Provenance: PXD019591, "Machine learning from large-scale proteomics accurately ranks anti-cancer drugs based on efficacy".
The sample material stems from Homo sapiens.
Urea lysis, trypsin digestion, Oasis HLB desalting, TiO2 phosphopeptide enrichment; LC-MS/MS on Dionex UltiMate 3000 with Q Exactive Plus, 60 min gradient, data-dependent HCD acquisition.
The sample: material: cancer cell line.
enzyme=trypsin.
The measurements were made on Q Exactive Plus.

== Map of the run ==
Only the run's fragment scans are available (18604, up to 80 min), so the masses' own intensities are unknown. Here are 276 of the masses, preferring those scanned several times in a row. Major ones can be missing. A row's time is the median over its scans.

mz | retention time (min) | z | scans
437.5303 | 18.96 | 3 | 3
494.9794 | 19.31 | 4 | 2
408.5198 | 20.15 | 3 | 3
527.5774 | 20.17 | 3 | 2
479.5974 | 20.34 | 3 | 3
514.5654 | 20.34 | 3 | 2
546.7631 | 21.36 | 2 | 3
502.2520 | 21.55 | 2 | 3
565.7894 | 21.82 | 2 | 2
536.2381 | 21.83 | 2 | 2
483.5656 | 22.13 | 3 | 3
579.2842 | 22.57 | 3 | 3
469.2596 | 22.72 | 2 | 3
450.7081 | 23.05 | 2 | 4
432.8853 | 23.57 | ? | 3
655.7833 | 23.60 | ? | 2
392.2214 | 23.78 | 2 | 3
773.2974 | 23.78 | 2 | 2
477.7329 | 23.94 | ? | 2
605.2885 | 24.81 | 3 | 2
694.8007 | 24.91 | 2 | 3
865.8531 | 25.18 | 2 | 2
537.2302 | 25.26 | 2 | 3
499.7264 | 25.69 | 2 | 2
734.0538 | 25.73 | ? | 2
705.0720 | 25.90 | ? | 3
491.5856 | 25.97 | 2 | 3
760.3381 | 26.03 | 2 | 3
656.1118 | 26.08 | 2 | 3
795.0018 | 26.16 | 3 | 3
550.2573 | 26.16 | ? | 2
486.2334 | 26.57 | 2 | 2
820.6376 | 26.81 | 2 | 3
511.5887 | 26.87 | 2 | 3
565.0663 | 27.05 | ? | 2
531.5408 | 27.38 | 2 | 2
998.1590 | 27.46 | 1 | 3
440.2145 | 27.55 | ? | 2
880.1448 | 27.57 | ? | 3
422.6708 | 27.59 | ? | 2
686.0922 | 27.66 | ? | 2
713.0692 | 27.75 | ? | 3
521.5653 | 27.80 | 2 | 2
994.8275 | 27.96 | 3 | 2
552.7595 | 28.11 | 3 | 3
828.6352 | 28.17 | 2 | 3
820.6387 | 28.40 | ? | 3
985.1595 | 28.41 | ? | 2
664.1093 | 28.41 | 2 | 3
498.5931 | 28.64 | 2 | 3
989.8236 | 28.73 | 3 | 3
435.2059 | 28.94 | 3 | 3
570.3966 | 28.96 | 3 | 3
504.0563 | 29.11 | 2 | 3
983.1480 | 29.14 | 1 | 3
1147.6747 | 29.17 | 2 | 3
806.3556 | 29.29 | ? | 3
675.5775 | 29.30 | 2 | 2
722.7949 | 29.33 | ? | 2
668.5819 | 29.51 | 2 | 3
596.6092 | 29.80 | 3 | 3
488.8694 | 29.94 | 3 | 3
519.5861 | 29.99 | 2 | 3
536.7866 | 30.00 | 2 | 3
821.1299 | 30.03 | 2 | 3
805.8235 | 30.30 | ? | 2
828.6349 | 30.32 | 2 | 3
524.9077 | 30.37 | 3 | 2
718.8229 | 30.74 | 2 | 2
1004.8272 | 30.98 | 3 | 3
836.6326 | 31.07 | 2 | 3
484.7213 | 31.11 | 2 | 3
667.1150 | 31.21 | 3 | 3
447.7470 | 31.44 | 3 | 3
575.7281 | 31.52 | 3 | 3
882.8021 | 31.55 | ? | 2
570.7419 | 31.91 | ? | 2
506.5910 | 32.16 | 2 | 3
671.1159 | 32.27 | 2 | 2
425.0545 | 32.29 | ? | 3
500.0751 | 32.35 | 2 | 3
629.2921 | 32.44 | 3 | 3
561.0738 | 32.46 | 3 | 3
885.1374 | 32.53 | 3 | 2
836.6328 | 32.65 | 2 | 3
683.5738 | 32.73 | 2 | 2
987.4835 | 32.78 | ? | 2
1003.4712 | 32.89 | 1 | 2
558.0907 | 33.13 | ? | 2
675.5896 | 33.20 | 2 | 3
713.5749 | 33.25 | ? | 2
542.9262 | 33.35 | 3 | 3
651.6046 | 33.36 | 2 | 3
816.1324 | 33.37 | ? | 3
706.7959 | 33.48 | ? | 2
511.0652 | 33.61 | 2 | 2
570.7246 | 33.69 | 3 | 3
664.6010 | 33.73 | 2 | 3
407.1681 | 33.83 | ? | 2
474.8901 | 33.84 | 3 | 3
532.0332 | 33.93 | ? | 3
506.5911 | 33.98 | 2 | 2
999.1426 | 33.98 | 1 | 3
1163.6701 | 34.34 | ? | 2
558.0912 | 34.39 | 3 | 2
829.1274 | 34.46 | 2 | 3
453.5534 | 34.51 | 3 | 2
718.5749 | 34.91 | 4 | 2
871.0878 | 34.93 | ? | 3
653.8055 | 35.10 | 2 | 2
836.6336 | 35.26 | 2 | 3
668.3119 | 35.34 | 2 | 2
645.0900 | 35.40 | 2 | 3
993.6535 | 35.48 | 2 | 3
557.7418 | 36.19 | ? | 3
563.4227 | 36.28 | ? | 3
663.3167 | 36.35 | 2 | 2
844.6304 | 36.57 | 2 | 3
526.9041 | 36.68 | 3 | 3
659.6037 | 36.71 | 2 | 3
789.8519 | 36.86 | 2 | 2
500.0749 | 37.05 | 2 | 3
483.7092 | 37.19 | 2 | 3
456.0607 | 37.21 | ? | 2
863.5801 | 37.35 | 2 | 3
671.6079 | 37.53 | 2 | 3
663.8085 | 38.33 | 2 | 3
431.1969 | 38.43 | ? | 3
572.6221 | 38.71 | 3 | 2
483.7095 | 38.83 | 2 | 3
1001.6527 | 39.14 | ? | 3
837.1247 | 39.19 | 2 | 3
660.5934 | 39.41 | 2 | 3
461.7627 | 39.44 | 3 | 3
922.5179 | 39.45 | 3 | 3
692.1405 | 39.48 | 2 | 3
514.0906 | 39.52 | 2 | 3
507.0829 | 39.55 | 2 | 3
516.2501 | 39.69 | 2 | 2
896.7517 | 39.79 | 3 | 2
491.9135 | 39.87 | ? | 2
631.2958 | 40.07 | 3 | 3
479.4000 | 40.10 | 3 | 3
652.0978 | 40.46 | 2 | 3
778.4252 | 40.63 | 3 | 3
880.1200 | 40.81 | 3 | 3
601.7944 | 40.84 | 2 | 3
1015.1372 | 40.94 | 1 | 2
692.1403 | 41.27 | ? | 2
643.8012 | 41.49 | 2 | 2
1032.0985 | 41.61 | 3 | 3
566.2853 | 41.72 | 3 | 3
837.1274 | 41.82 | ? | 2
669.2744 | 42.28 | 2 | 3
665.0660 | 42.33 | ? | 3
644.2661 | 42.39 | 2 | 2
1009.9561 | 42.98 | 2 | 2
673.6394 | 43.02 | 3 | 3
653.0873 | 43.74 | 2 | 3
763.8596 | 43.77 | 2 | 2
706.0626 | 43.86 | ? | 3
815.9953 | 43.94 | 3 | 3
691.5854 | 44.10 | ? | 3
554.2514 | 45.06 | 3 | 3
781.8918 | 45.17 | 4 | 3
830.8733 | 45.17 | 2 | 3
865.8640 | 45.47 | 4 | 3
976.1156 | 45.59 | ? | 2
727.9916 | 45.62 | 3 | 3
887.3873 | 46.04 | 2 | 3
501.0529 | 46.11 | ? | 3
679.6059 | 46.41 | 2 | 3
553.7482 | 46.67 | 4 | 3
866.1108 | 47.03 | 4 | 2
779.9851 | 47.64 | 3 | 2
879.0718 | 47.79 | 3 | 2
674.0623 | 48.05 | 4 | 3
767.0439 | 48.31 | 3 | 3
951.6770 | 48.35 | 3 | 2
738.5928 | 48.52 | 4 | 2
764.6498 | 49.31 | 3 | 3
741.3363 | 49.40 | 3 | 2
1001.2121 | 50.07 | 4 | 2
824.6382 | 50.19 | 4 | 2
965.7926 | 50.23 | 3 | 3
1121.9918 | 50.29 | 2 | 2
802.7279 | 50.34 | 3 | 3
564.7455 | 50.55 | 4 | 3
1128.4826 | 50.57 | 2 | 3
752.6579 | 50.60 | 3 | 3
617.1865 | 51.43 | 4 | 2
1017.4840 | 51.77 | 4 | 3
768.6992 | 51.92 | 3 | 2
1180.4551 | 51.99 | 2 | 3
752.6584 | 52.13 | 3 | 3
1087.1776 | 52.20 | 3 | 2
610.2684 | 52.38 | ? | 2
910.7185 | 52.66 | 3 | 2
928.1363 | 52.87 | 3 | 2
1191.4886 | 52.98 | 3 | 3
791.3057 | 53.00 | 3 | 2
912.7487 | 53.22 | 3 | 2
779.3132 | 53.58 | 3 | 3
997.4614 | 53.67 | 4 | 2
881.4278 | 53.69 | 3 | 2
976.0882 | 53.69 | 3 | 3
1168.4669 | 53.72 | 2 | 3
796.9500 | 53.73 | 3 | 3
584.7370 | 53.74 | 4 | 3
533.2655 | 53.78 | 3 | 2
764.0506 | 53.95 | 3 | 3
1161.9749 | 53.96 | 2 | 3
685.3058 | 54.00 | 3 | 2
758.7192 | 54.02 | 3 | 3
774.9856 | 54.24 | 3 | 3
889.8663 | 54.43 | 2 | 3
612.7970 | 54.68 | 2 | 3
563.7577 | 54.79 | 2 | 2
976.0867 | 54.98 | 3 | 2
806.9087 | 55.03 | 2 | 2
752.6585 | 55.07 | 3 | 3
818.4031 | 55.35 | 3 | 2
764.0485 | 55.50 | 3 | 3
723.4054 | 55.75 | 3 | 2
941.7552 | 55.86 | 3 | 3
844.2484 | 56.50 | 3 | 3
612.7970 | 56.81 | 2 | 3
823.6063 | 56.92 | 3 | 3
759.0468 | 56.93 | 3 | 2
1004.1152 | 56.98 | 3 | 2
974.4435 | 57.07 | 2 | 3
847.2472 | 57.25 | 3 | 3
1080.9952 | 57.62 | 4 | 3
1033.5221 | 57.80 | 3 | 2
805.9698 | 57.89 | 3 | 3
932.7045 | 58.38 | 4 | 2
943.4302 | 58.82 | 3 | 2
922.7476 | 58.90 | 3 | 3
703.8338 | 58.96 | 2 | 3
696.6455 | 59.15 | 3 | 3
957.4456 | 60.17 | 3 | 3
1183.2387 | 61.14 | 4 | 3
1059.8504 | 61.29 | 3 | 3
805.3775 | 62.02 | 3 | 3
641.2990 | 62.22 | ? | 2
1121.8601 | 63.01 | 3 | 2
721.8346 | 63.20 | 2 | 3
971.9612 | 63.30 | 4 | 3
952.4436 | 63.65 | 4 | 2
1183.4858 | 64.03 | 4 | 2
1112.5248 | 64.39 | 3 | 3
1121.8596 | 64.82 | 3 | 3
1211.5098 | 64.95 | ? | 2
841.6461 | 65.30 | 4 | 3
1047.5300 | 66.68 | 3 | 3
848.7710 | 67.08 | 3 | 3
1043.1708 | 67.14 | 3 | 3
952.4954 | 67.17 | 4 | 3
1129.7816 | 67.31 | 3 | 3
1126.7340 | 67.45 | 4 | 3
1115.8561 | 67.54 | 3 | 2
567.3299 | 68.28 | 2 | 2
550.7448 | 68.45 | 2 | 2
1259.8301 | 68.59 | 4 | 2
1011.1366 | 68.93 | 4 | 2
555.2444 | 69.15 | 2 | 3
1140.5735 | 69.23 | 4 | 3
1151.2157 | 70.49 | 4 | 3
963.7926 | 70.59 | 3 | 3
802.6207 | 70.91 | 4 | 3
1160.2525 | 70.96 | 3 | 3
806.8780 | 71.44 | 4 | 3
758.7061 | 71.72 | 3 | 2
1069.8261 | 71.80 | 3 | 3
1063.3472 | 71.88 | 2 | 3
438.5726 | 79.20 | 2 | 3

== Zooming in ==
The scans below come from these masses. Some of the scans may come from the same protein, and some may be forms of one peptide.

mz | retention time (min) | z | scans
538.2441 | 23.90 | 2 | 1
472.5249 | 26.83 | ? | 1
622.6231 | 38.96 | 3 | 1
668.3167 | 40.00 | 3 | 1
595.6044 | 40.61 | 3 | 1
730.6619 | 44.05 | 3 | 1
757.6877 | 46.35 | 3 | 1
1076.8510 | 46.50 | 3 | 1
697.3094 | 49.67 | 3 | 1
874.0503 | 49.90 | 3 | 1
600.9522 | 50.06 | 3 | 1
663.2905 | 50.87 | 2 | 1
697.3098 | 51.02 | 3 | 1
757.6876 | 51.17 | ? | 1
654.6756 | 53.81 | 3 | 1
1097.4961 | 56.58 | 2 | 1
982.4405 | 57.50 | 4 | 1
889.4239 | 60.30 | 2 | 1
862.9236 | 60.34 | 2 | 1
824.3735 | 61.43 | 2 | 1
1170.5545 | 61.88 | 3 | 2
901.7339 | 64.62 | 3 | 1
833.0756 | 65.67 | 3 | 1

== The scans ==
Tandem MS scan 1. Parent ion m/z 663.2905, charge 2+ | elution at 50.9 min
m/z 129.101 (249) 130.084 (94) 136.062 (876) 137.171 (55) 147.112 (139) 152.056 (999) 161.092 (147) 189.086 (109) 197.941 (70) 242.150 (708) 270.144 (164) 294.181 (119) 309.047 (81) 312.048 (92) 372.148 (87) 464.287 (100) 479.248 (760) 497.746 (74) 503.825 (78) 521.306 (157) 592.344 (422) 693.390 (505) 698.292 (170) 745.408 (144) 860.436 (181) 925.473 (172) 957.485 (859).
Peptide: TSNS(+79.97)YTAGGLFK
Confidence: 95%
From: FERM domain-containing protein 4A (FRMD4A, Q9P2Q2)
Ions assigned: 693.390 [y7], 592.344 [y6], 129.101 [y1-18], 925.473 [y9-98], 521.306 [y5], 161.092 [a2], 147.112 [y1], 294.181 [y2], 189.086 [b2], 464.287 [y4], 130.084 [y1-17], 372.148 [b4-98]

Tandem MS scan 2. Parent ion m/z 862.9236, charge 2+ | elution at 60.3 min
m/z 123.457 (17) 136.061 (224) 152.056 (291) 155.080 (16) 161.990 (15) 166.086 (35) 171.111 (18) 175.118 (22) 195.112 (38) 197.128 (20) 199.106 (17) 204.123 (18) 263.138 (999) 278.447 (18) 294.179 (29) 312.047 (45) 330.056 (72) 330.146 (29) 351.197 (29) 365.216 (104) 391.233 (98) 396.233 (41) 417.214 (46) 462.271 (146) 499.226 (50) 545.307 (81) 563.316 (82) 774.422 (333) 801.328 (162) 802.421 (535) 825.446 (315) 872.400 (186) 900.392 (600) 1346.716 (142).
Peptide: ARVS(+79.97)SGYVPPPVATPF
Confidence: 70%
Alternatives: ARVSS(+79.97)GYVPPPVATPF (confidence 20%)
Too few site-determining ions to place the modification firmly.
From: Zyxin (ZYX, Q15942)
Ions assigned, assuming the first: 263.138 [y2], 900.392 [b8], 802.421 [b8-98], 825.446 [y8], 872.400 [a8], 801.328 [b7], 462.271 [int(PPPVA)], 365.216 [int(PPVA)], 391.233 [int(VPPP)], 563.316 [int(PPPVAT)], 499.226 [b9^2], 417.214 [y4-18], 396.233 [b4-98], 195.112 [int(PP)], 166.086 [y1], 294.179 [int(VPP)], 197.128 [int(VP)], 171.111 [int(VA)], 199.106 [int(TP)]

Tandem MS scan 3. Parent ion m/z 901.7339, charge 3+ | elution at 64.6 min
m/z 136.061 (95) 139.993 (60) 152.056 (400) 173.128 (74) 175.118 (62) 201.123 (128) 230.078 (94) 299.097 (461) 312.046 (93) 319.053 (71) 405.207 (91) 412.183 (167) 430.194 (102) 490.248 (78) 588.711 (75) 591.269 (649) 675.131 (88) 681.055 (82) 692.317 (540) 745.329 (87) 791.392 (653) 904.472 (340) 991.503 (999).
Peptide: DNSISPESDVDTAS(+79.97)TISLVTGETER
Confidence: 35%
Alternatives: DNSISPES(+79.97)DVDTASTISLVTGETER (confidence 15%); DNSISPESDVDTAST(+79.97)ISLVTGETER (confidence 15%); DNSISPESDVDT(+79.97)ASTISLVTGETER (confidence 15%)
Too few site-determining ions to place the modification firmly.
From: Centrosomal protein of 170 kDa (CEP170, Q5SW79)
Ions assigned, assuming the first: 991.503 [y9], 791.392 [y7], 591.269 [y5], 692.317 [y6], 299.097 [b3-18], 904.472 [y8], 412.183 [b4-18], 201.123 [int(SI)], 430.194 [b4], 230.078 [b2], 405.207 [y3], 173.128 [int(SI-28)], 175.118 [y1]

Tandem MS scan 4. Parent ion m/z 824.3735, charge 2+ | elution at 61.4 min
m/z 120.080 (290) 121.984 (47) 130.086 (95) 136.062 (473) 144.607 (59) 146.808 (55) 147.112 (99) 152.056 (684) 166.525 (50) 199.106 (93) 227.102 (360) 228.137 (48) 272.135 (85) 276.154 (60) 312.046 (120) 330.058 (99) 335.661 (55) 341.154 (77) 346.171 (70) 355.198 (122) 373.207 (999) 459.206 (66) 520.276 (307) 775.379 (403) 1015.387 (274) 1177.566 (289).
Peptide: RDS(+79.97)DSFLNIFPEK
Confidence: 80%
Alternatives: RDSDS(+79.97)FLNIFPEK (confidence 20%)
Too few site-determining ions to place the modification firmly.
From: Microtubule-actin cross-linking factor 1, isoforms 6/7 (MACF1, O94854)
Ions assigned, assuming the first: 373.207 [y3], 775.379 [parent-98^2], 227.102 [int(PE)], 520.276 [y4], 120.080 [F immonium], 1177.566 [b10-98], 1015.387 [b8], 355.198 [y3-18], 147.112 [y1], 130.086 [y1-17], 199.106 [int(PE-28)], 272.135 [b2], 341.154 [b3-98], 459.206 [b8-98^2], 276.154 [y2]

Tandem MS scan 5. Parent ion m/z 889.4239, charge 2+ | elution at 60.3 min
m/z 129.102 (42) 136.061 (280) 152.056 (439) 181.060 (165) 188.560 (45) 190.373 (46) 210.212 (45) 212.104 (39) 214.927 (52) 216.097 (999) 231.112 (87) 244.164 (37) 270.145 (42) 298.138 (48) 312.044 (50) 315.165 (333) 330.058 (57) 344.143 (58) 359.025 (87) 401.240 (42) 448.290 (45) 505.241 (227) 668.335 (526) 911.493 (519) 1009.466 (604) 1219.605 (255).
Peptide: SQVEDPLPPVFSGT(+79.97)PK
Confidence: 45%
Alternatives: SQVEDPLPPVFS(+79.97)GTPK (confidence 45%)
Too few site-determining ions to place the modification firmly.
From: Mitogen-activated protein kinase 7 (MAPK7, Q13164)
Ions assigned, assuming the first: 216.097 [b2], 1009.466 [y9], 911.493 [y9-98], 315.165 [b3], 1219.605 [y11], 505.241 [y9^2], 344.143 [int(VED)], 298.138 [b3-17], 129.102 [y1-18], 244.164 [y2]

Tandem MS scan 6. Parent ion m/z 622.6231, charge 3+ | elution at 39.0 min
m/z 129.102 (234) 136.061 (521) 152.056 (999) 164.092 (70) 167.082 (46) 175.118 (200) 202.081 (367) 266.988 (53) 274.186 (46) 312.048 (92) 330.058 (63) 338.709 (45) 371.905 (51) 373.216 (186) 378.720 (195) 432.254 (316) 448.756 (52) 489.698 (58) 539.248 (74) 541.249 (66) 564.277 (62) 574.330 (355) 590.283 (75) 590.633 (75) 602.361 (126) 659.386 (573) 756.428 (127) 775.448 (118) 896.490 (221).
Peptide: SNIHSSVM(+15.99)AS(+79.97)PGGLSAVR
Confidence: 85%
Alternatives: SNIHSS(+79.97)VM(+15.99)ASPGGLSAVR (confidence 10%)
Too few site-determining ions to place the modification firmly.
From: Anillin (ANLN, Q9NQW6)
Ions assigned, assuming the first: 659.386 [y7], 202.081 [b2], 432.254 [y4], 896.490 [y10-98], 175.118 [y1], 378.720 [y8^2], 756.428 [y8], 602.361 [y6], 539.248 [b5], 274.186 [y2]

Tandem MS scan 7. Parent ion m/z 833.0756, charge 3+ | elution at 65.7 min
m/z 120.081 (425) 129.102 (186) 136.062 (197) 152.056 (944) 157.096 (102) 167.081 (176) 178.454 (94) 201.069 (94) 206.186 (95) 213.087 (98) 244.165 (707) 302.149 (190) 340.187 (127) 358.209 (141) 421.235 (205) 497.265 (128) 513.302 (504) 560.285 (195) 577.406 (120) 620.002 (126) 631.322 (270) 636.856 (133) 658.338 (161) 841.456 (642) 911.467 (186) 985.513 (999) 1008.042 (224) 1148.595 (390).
Peptide: unknown

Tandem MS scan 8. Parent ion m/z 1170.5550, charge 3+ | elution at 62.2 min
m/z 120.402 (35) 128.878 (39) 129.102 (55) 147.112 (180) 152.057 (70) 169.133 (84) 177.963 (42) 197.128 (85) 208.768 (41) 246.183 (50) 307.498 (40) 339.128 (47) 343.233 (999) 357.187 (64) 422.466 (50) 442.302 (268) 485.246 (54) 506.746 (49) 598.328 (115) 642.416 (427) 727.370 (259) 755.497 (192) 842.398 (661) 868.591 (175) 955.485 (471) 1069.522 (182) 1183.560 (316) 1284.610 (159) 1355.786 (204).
Peptide: RAEQIEDINNTGTESAS(+79.97)EEGDDSLLITVVPVK
Confidence: 35%
Alternatives: RAEQIEDINNTGTES(+79.97)ASEEGDDSLLITVVPVK (confidence 35%); RAEQIEDINNTGT(+79.97)ESASEEGDDSLLITVVPVK (confidence 20%); RAEQIEDINNTGTESASEEGDDS(+79.97)LLITVVPVK (confidence 5%)
Too few site-determining ions to place the modification firmly.
From: Nexilin (NEXN, Q0ZGT2)
Ions assigned, assuming the first: 343.233 [y3], 842.398 [b7], 955.485 [b8], 642.416 [y6], 1183.560 [b10], 442.302 [y4], 727.370 [b6], 1355.786 [y13], 755.497 [y7], 1069.522 [b9], 147.112 [y1], 868.591 [y8], 1284.610 [b11], 598.328 [b5], 197.128 [int(VP)], 169.133 [int(VP-28)], 357.187 [b3], 129.102 [y1-18], 485.246 [b4], 246.183 [y2]

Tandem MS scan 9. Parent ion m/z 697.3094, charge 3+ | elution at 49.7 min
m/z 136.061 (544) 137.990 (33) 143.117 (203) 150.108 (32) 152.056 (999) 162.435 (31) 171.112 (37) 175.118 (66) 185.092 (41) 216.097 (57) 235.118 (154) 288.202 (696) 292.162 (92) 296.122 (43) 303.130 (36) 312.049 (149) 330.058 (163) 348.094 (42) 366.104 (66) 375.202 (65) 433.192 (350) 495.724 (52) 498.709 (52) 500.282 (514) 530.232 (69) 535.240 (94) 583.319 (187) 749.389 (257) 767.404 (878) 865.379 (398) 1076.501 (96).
Peptide: GLPHWNSQSSMPST(+79.97)PDLR
Confidence: 85%
From: FERM domain-containing protein 4A (FRMD4A, Q9P2Q2)
Ions assigned: 767.404 [y7-98], 288.202 [y2], 500.282 [y4], 865.379 [y7], 433.192 [y7^2], 143.117 [a2], 583.319 [y5-98], 235.118 [int(PH)], 535.240 [int(PHWN)], 292.162 [y5-98^2], 175.118 [y1], 366.104 [int(PST(+79.97))], 216.097 [int(SQ)], 498.709 [y8^2], 495.724 [b9-17^2], 348.094 [int(PST(+79.97)-18)], 185.092 [int(PS)], 171.112 [b2], 303.130 [int(SQS)]

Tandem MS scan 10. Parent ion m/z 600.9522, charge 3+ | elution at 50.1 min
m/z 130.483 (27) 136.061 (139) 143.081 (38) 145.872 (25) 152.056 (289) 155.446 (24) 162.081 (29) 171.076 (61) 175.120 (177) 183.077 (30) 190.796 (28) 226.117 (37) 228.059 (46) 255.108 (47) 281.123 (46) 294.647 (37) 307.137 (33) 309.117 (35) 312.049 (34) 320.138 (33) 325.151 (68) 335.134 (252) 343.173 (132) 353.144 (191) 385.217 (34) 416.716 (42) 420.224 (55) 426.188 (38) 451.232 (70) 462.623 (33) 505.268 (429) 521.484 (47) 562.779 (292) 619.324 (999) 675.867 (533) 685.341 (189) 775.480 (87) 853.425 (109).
Peptide: (-17.03)-QAS(+79.97)TLIDRPAPHFER
Confidence: 65%
Alternatives: (-17.03)-QAST(+79.97)LIDRPAPHFER (confidence 35%)
Too few site-determining ions to place the modification firmly.
From: Band 4.1-like protein 2 (EPB41L2, O43491)
Ions assigned, assuming the first: 619.324 [y10^2], 675.867 [y11^2], 505.268 [y8^2], 562.779 [y9^2], 353.144 [b4-98], 685.341 [y5], 175.120 [y1], 343.173 [y5^2], 853.425 [y7], 451.232 [y3], 294.647 [y4^2], 226.117 [y3^2], 385.217 [int(IDR)], 183.077 [b2]

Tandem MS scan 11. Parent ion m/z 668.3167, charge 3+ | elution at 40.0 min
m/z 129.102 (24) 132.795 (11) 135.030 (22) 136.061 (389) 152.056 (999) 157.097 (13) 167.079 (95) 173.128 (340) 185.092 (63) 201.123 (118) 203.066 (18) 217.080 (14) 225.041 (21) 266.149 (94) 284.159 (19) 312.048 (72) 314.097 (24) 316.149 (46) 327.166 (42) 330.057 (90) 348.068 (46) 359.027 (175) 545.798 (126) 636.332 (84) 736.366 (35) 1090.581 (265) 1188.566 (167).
Peptide: SLDSEPSVPSAAKPPS(+79.97)PEK
Confidence: 85%
From: Pogo transposable element with ZNF domain (POGZ, Q7Z3K3)
Ions assigned: 173.128 [a2], 1090.581 [y11-98], 1188.566 [y11], 545.798 [y11-98^2], 201.123 [b2], 266.149 [int(PSV-18)], 636.332 [y6-98], 316.149 [b3], 327.166 [int(PSAA)], 736.366 [y14^2], 129.102 [y1-18], 284.159 [int(PSV)]

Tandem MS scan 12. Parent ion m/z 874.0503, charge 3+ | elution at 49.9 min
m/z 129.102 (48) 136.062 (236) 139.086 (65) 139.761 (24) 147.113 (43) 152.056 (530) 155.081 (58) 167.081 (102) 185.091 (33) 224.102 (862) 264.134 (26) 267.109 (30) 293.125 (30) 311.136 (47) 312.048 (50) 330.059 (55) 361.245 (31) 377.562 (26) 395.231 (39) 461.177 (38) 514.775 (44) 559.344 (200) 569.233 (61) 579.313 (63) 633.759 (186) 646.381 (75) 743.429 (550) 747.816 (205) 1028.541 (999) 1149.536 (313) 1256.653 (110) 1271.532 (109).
Peptide: S(+79.97)PGSGSQSSGWHEVEPGMPSPTTLK
Confidence: 65%
Alternatives: SPGS(+79.97)GSQSSGWHEVEPGMPSPTTLK (confidence 5%); SPGSGSQS(+79.97)SGWHEVEPGMPSPTTLK (confidence 5%); SPGSGSQSS(+79.97)GWHEVEPGMPSPTTLK (confidence 5%)
Too few site-determining ions to place the modification firmly.
From: Nuclear factor 1 A-type (NFIA, Q12857)
Ions assigned, assuming the first: 1028.541 [y10], 224.102 [b3-98], 743.429 [y7], 747.816 [b15-98^2], 559.344 [y5], 633.759 [b13-98^2], 1256.653 [y12], 167.081 [b2-98], 646.381 [y6], 569.233 [b12-98^2], 155.081 [int(PG)], 129.102 [y1-18], 311.136 [b4-98], 514.775 [y10^2], 147.113 [y1], 185.091 [int(PS)], 361.245 [y3], 267.109 [int(HE)]

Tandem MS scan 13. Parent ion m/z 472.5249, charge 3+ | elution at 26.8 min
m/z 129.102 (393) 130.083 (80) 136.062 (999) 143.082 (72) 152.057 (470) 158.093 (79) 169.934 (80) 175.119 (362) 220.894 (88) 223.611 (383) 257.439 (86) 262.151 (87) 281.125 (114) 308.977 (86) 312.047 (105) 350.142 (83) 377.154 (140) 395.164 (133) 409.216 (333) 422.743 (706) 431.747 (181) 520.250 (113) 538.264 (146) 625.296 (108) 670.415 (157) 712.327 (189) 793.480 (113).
Peptide: HSST(+79.97)PNSSEFSR
Confidence: 45%
Alternatives: HS(+79.97)STPNSSEFSR (confidence 30%); HSS(+79.97)TPNSSEFSR (confidence 20%)
Too few site-determining ions to place the modification firmly.
From: Protein SREK1IP1 (SREK1IP1, Q8N9Q2)
Ions assigned, assuming the first: 175.119 [y1], 409.216 [y3], 712.327 [y6], 538.264 [y4], 395.164 [b4-98], 520.250 [y4-18], 625.296 [y5], 262.151 [y2], 158.093 [y1-17]

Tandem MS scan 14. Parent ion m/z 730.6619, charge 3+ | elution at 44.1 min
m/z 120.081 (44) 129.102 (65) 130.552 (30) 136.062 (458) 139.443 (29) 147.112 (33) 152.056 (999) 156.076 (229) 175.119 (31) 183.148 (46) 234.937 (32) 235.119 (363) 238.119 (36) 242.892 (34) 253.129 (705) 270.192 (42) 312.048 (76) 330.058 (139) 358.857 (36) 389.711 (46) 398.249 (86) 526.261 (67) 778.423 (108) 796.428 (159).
Peptide: IRQPS(+79.97)VDLTDDDQTSSVPH
Confidence: 30%
Alternatives: IRQPSVDLT(+79.97)DDDQTSSVPH (confidence 30%); IRQPSVDLTDDDQT(+79.97)SSVPH (confidence 15%)
Too few site-determining ions to place the modification firmly.
From: Centrosomal protein of 170 kDa (CEP170, Q5SW79), if the peptide is right
Ions assigned, assuming the first: 253.129 [y2], 235.119 [y2-18], 156.076 [y1], 778.423 [b7-98], 398.249 [b3], 526.261 [y5], 389.711 [b7-98^2], 270.192 [b2]

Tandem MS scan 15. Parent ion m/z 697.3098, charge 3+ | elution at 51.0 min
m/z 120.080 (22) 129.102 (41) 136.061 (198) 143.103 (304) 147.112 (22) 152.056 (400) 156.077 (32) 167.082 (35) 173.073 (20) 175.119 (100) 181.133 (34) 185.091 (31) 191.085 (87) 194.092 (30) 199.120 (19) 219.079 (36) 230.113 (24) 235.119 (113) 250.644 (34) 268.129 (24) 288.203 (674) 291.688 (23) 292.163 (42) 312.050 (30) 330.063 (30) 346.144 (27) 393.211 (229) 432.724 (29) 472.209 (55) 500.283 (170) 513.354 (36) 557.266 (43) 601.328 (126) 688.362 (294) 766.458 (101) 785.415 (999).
Peptide: GLPHWNSQS(+79.97)SMPSTPDLR
Confidence: 35%
Alternatives: GLPHWNSQSS(+79.97)MPSTPDLR (confidence 30%); GLPHWNS(+79.97)QSSMPSTPDLR (confidence 25%)
Too few site-determining ions to place the modification firmly.
From: FERM domain-containing protein 4A (FRMD4A, Q9P2Q2)
Ions assigned, assuming the first: 785.415 [y7], 288.203 [y2], 688.362 [y6], 393.211 [y7^2], 500.283 [y4], 601.328 [y5], 235.119 [int(PH)], 175.119 [y1], 191.085 [int(SM-28)], 292.163 [y5-18^2], 219.079 [int(SM)], 167.082 [int(PS-18)], 250.644 [y4^2], 185.091 [int(PS)]

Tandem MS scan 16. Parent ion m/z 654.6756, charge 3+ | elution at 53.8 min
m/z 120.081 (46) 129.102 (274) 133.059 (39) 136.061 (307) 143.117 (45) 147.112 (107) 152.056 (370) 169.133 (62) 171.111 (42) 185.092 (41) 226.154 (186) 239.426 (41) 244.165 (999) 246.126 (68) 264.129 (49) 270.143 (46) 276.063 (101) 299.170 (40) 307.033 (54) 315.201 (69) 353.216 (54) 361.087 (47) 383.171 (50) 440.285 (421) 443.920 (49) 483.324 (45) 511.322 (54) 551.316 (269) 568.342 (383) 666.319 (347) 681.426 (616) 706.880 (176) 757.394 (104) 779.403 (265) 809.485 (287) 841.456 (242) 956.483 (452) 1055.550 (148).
Peptide: KLSS(+79.97)IGIQVDC(+57.02)IQPVPK
Confidence: 50%
Alternatives: KLS(+79.97)SIGIQVDC(+57.02)IQPVPK (confidence 45%)
Too few site-determining ions to place the modification firmly.
From: Disks large-associated protein 4 (DLGAP4, Q9Y2H0)
Ions assigned, assuming the first: 244.165 [y2], 681.426 [y6], 956.483 [y8], 440.285 [y4], 568.342 [y5], 666.319 [b6], 809.485 [b8-98], 129.102 [y1-18], 551.316 [y5-17], 779.403 [b7], 841.456 [y7], 226.154 [y2-18], 1055.550 [y9], 147.112 [y1], 276.063 [int(DC(+57.02))], 511.322 [b5-98], 143.117 [int(IG-28)], 171.111 [int(IG)], 299.170 [int(GIQ)]

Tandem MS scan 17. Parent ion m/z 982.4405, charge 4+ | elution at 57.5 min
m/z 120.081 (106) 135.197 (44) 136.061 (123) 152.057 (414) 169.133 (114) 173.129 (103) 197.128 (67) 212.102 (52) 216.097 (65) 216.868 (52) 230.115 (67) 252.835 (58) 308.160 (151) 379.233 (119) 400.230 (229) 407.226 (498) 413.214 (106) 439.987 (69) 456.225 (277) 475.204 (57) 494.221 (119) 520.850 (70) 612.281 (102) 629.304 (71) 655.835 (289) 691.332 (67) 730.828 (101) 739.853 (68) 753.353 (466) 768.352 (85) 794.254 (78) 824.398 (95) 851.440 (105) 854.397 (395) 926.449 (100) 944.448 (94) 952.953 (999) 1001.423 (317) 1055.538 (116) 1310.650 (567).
Peptide: AAFGT(+79.97)QAPDPGSTES(+79.97)LQEKPMEIAPSAGFGGSLHPGAR
Confidence: 15%
Alternatives: AAFGT(+79.97)QAPDPGS(+79.97)TESLQEKPMEIAPSAGFGGSLHPGAR (confidence 15%); AAFGT(+79.97)QAPDPGST(+79.97)ESLQEKPMEIAPSAGFGGSLHPGAR (confidence 10%); AAFGTQAPDPGS(+79.97)TES(+79.97)LQEKPMEIAPSAGFGGSLHPGAR (confidence 10%)
Too few site-determining ions to place the modification firmly.
From: Serine/threonine-protein kinase ULK1 (ULK1, O75385), if the peptide is right
Ions assigned, assuming the first: 1310.650 [y14], 655.835 [y14^2], 400.230 [y4], 1055.538 [y11], 120.081 [F immonium], 851.440 [y9], 926.449 [y19^2], 629.304 [b7-98], 216.097 [int(SAG)]

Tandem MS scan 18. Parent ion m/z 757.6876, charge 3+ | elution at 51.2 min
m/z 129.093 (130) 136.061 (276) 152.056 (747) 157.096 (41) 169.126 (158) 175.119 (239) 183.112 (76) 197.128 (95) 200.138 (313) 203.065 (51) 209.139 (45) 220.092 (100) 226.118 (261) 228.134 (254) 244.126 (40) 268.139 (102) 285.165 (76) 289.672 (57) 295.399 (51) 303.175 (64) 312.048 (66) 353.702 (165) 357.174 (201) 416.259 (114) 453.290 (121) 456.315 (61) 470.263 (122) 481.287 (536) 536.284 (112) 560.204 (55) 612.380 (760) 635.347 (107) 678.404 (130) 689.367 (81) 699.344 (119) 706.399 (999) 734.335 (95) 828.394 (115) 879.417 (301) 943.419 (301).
Peptide: QRPVPQPSSAS(+79.97)LDEYTLM(+15.99)R
Confidence: 45%
Alternatives: QRPVPQPSS(+79.97)ASLDEYTLM(+15.99)R (confidence 35%); QRPVPQPS(+79.97)SASLDEYTLM(+15.99)R (confidence 15%)
Too few site-determining ions to place the modification firmly.
From: Insulin receptor substrate 2 (IRS2, Q9Y4H2)
Ions assigned, assuming the first: 706.399 [b6], 481.287 [b4], 879.417 [y7-64], 943.419 [y7], 175.119 [y1], 353.702 [b6^2], 678.404 [a6], 453.290 [a4], 699.344 [y5], 828.394 [y6], 536.284 [y4], 635.347 [y5-64], 268.139 [b2-17], 734.335 [y13-98^2], 689.367 [b6-17], 285.165 [b2], 289.672 [b5^2]

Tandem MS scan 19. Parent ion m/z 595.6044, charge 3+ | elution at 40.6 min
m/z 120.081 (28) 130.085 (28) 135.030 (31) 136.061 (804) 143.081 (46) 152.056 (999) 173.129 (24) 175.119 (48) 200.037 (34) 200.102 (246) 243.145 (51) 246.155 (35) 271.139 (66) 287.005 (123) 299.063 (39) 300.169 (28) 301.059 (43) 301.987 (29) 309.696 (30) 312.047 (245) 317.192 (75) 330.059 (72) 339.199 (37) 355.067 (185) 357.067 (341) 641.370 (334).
Peptide: AAGALGSASSGS(+79.97)M(+15.99)PNLAAR
Confidence: 25%
Alternatives: AAGALGSAS(+79.97)SGSM(+15.99)PNLAAR (confidence 25%); AAGALGS(+79.97)ASSGSM(+15.99)PNLAAR (confidence 20%); AAGALGSASS(+79.97)GSM(+15.99)PNLAAR (confidence 20%)
Too few site-determining ions to place the modification firmly.
From: FERM domain-containing protein 4A (FRMD4A, Q9P2Q2)
Ions assigned, assuming the first: 641.370 [y6], 200.102 [b3], 317.192 [y3], 271.139 [b4], 243.145 [a4], 175.119 [y1], 143.081 [b2], 246.155 [y2], 300.169 [y3-17]

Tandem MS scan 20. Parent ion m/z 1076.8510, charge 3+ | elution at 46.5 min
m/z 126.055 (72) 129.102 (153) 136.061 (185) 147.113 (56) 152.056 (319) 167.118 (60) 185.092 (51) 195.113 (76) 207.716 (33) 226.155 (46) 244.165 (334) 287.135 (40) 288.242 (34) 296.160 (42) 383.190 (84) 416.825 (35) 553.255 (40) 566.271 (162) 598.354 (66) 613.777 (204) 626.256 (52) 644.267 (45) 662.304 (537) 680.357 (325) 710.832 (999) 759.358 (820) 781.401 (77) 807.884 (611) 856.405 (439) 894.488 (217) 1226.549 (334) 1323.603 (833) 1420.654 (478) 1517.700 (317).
Peptide: SPPTPTVTLGPDC(+57.02)PPPPPPPPPNNNNNNNSK
Confidence: 90%
From: Isoform 4 of Retrotransposon-derived protein PEG10 (PEG10, Q86TG7-4)
Ions assigned: 710.832 [y13^2], 1323.603 [b13], 759.358 [y14^2], 807.884 [y15^2], 662.304 [y12^2], 1420.654 [b14], 856.405 [y16^2], 1226.549 [y11], 680.357 [b7], 1517.700 [b15], 894.488 [b9], 613.777 [y11^2], 129.102 [y1-18], 383.190 [b4], 781.401 [b8], 195.113 [int(PP)], 167.118 [int(PP-28)], 147.113 [y1], 185.092 [b2], 296.160 [int(PPT)]

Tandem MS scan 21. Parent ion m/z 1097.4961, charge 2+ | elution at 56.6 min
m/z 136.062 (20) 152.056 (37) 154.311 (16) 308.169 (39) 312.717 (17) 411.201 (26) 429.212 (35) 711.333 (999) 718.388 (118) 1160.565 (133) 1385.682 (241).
Peptide: LGHPEALSAGTGS(+79.97)PQPPSFTY
Confidence: 40%
Alternatives: LGHPEALS(+79.97)AGTGSPQPPSFTY (confidence 10%); LGHPEALSAGT(+79.97)GSPQPPSFTY (confidence 5%)
Too few site-determining ions to place the modification firmly.
From: Zyxin (ZYX, Q15942), if the peptide is right
Ions assigned, assuming the first: 711.333 [y6], 1385.682 [b15-98], 1160.565 [b13-98], 718.388 [b7], 308.169 [b3], 429.212 [int(PPSF)]

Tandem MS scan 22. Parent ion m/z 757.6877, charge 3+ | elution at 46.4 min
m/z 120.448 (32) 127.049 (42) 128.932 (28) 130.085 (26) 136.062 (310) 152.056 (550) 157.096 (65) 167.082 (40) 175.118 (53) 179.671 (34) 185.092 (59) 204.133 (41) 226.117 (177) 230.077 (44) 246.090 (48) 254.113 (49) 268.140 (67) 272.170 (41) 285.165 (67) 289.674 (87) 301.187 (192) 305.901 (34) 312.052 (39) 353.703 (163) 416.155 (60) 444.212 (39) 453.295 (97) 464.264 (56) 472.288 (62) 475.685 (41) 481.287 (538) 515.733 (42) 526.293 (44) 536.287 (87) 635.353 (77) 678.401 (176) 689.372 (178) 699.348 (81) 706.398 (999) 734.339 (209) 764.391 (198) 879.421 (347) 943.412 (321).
Peptide: QRPVPQPSSAS(+79.97)LDEYTLM(+15.99)R
Confidence: 40%
Alternatives: QRPVPQPSS(+79.97)ASLDEYTLM(+15.99)R (confidence 30%); QRPVPQPS(+79.97)SASLDEYTLM(+15.99)R (confidence 20%)
Too few site-determining ions to place the modification firmly.
From: Insulin receptor substrate 2 (IRS2, Q9Y4H2)
Ions assigned, assuming the first: 706.398 [b6], 481.287 [b4], 879.421 [y7-64], 943.412 [y7], 734.339 [y13-98^2], 764.391 [y6-64], 689.372 [b6-17], 226.117 [int(PQ)], 678.401 [a6], 353.703 [b6^2], 453.295 [a4], 536.287 [y4], 289.674 [b5^2], 699.348 [y5], 635.353 [y5-64], 268.140 [b2-17], 285.165 [b2], 157.096 [int(PS-28)], 472.288 [y4-64], 185.092 [int(PS)], 464.264 [b4-17], 175.118 [y1], 167.082 [int(PS-18)]

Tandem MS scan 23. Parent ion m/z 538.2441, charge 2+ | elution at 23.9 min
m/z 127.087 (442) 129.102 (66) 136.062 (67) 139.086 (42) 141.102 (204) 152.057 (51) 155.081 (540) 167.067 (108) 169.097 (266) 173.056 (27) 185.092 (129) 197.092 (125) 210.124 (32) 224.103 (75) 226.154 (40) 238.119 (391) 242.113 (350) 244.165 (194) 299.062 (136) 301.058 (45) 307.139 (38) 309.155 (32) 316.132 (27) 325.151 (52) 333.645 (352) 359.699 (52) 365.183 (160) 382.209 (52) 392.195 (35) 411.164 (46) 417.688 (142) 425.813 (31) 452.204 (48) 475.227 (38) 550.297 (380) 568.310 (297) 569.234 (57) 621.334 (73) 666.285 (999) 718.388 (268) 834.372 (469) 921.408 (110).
Peptide: GPSPAPASS(+79.97)PK
Confidence: 98%
From: Splicing factor, arginine/serine-rich 19 (SCAF1, Q9H7N4)
Ions assigned: 666.285 [y6], 155.081 [b2], 834.372 [y8], 127.087 [a2], 333.645 [y6^2], 242.113 [b3], 568.310 [y6-98], 169.097 [int(PA)], 141.102 [int(PA-28)], 244.165 [y2], 417.688 [y8^2], 185.092 [int(PS)], 921.408 [y9], 224.103 [b3-18], 129.102 [y1-18], 569.234 [y5], 452.204 [y9-18^2], 411.164 [y3], 226.154 [y2-18], 392.195 [b5-18]

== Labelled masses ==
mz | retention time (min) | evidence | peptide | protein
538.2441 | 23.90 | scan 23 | GPSPAPASS(+79.97)PK | SCAF1
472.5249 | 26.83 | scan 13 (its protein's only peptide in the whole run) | HSST(+79.97)PNSSEFSR (site uncertain) | SREK1IP1 (rests on one peptide)
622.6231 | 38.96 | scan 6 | SNIHSSVM(+15.99)AS(+79.97)PGGLSAVR (site uncertain) | ANLN
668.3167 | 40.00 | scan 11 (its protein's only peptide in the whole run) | SLDSEPSVPSAAKPPS(+79.97)PEK | POGZ (rests on one peptide)
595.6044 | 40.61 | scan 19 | AAGALGSASSGS(+79.97)M(+15.99)PNLAAR (site uncertain) | FRMD4A
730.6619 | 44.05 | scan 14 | IRQPS(+79.97)VDLTDDDQTSSVPH (only a guess) | CEP170, if the peptide is right
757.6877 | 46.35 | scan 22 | QRPVPQPSSAS(+79.97)LDEYTLM(+15.99)R (site uncertain) | IRS2
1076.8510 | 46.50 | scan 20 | SPPTPTVTLGPDC(+57.02)PPPPPPPPPNNNNNNNSK | PEG10
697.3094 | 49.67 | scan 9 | GLPHWNSQSSMPST(+79.97)PDLR | FRMD4A
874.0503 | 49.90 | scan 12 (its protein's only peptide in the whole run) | S(+79.97)PGSGSQSSGWHEVEPGMPSPTTLK (site uncertain) | NFIA (rests on one peptide)
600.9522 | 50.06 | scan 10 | (-17.03)-QAS(+79.97)TLIDRPAPHFER (site uncertain) | EPB41L2
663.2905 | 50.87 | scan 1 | TSNS(+79.97)YTAGGLFK | FRMD4A
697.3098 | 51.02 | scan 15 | GLPHWNSQS(+79.97)SMPSTPDLR (site uncertain) | FRMD4A
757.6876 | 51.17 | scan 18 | QRPVPQPSSAS(+79.97)LDEYTLM(+15.99)R (site uncertain) | IRS2
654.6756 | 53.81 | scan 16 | KLSS(+79.97)IGIQVDC(+57.02)IQPVPK (site uncertain) | DLGAP4
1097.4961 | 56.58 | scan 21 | LGHPEALSAGTGS(+79.97)PQPPSFTY (only a guess) | ZYX, if the peptide is right
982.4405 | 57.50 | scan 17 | AAFGT(+79.97)QAPDPGSTES(+79.97)LQEKPMEIAPSAGFGGSLHPGAR (only a guess) | ULK1, if the peptide is right
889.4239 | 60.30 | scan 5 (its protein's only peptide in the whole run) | SQVEDPLPPVFSGT(+79.97)PK (site uncertain) | MAPK7 (rests on one peptide)
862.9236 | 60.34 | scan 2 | ARVS(+79.97)SGYVPPPVATPF (site uncertain) | ZYX
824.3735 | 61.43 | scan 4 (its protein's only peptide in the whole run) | RDS(+79.97)DSFLNIFPEK (site uncertain) | MACF1 (rests on one peptide)
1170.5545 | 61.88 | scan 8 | RAEQIEDINNTGTESAS(+79.97)EEGDDSLLITVVPVK (site uncertain) | NEXN
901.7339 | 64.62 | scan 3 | DNSISPESDVDTAS(+79.97)TISLVTGETER (site uncertain) | CEP170
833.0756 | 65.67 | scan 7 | unknown | -

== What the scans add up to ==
- Scans 1, 9, 15 and 19: 3 peptides of FERM domain-containing protein 4A (FRMD4A, Q9P2Q2). These scans cover residues 661-678, 789-807 and 869-880 of its 1039 residues.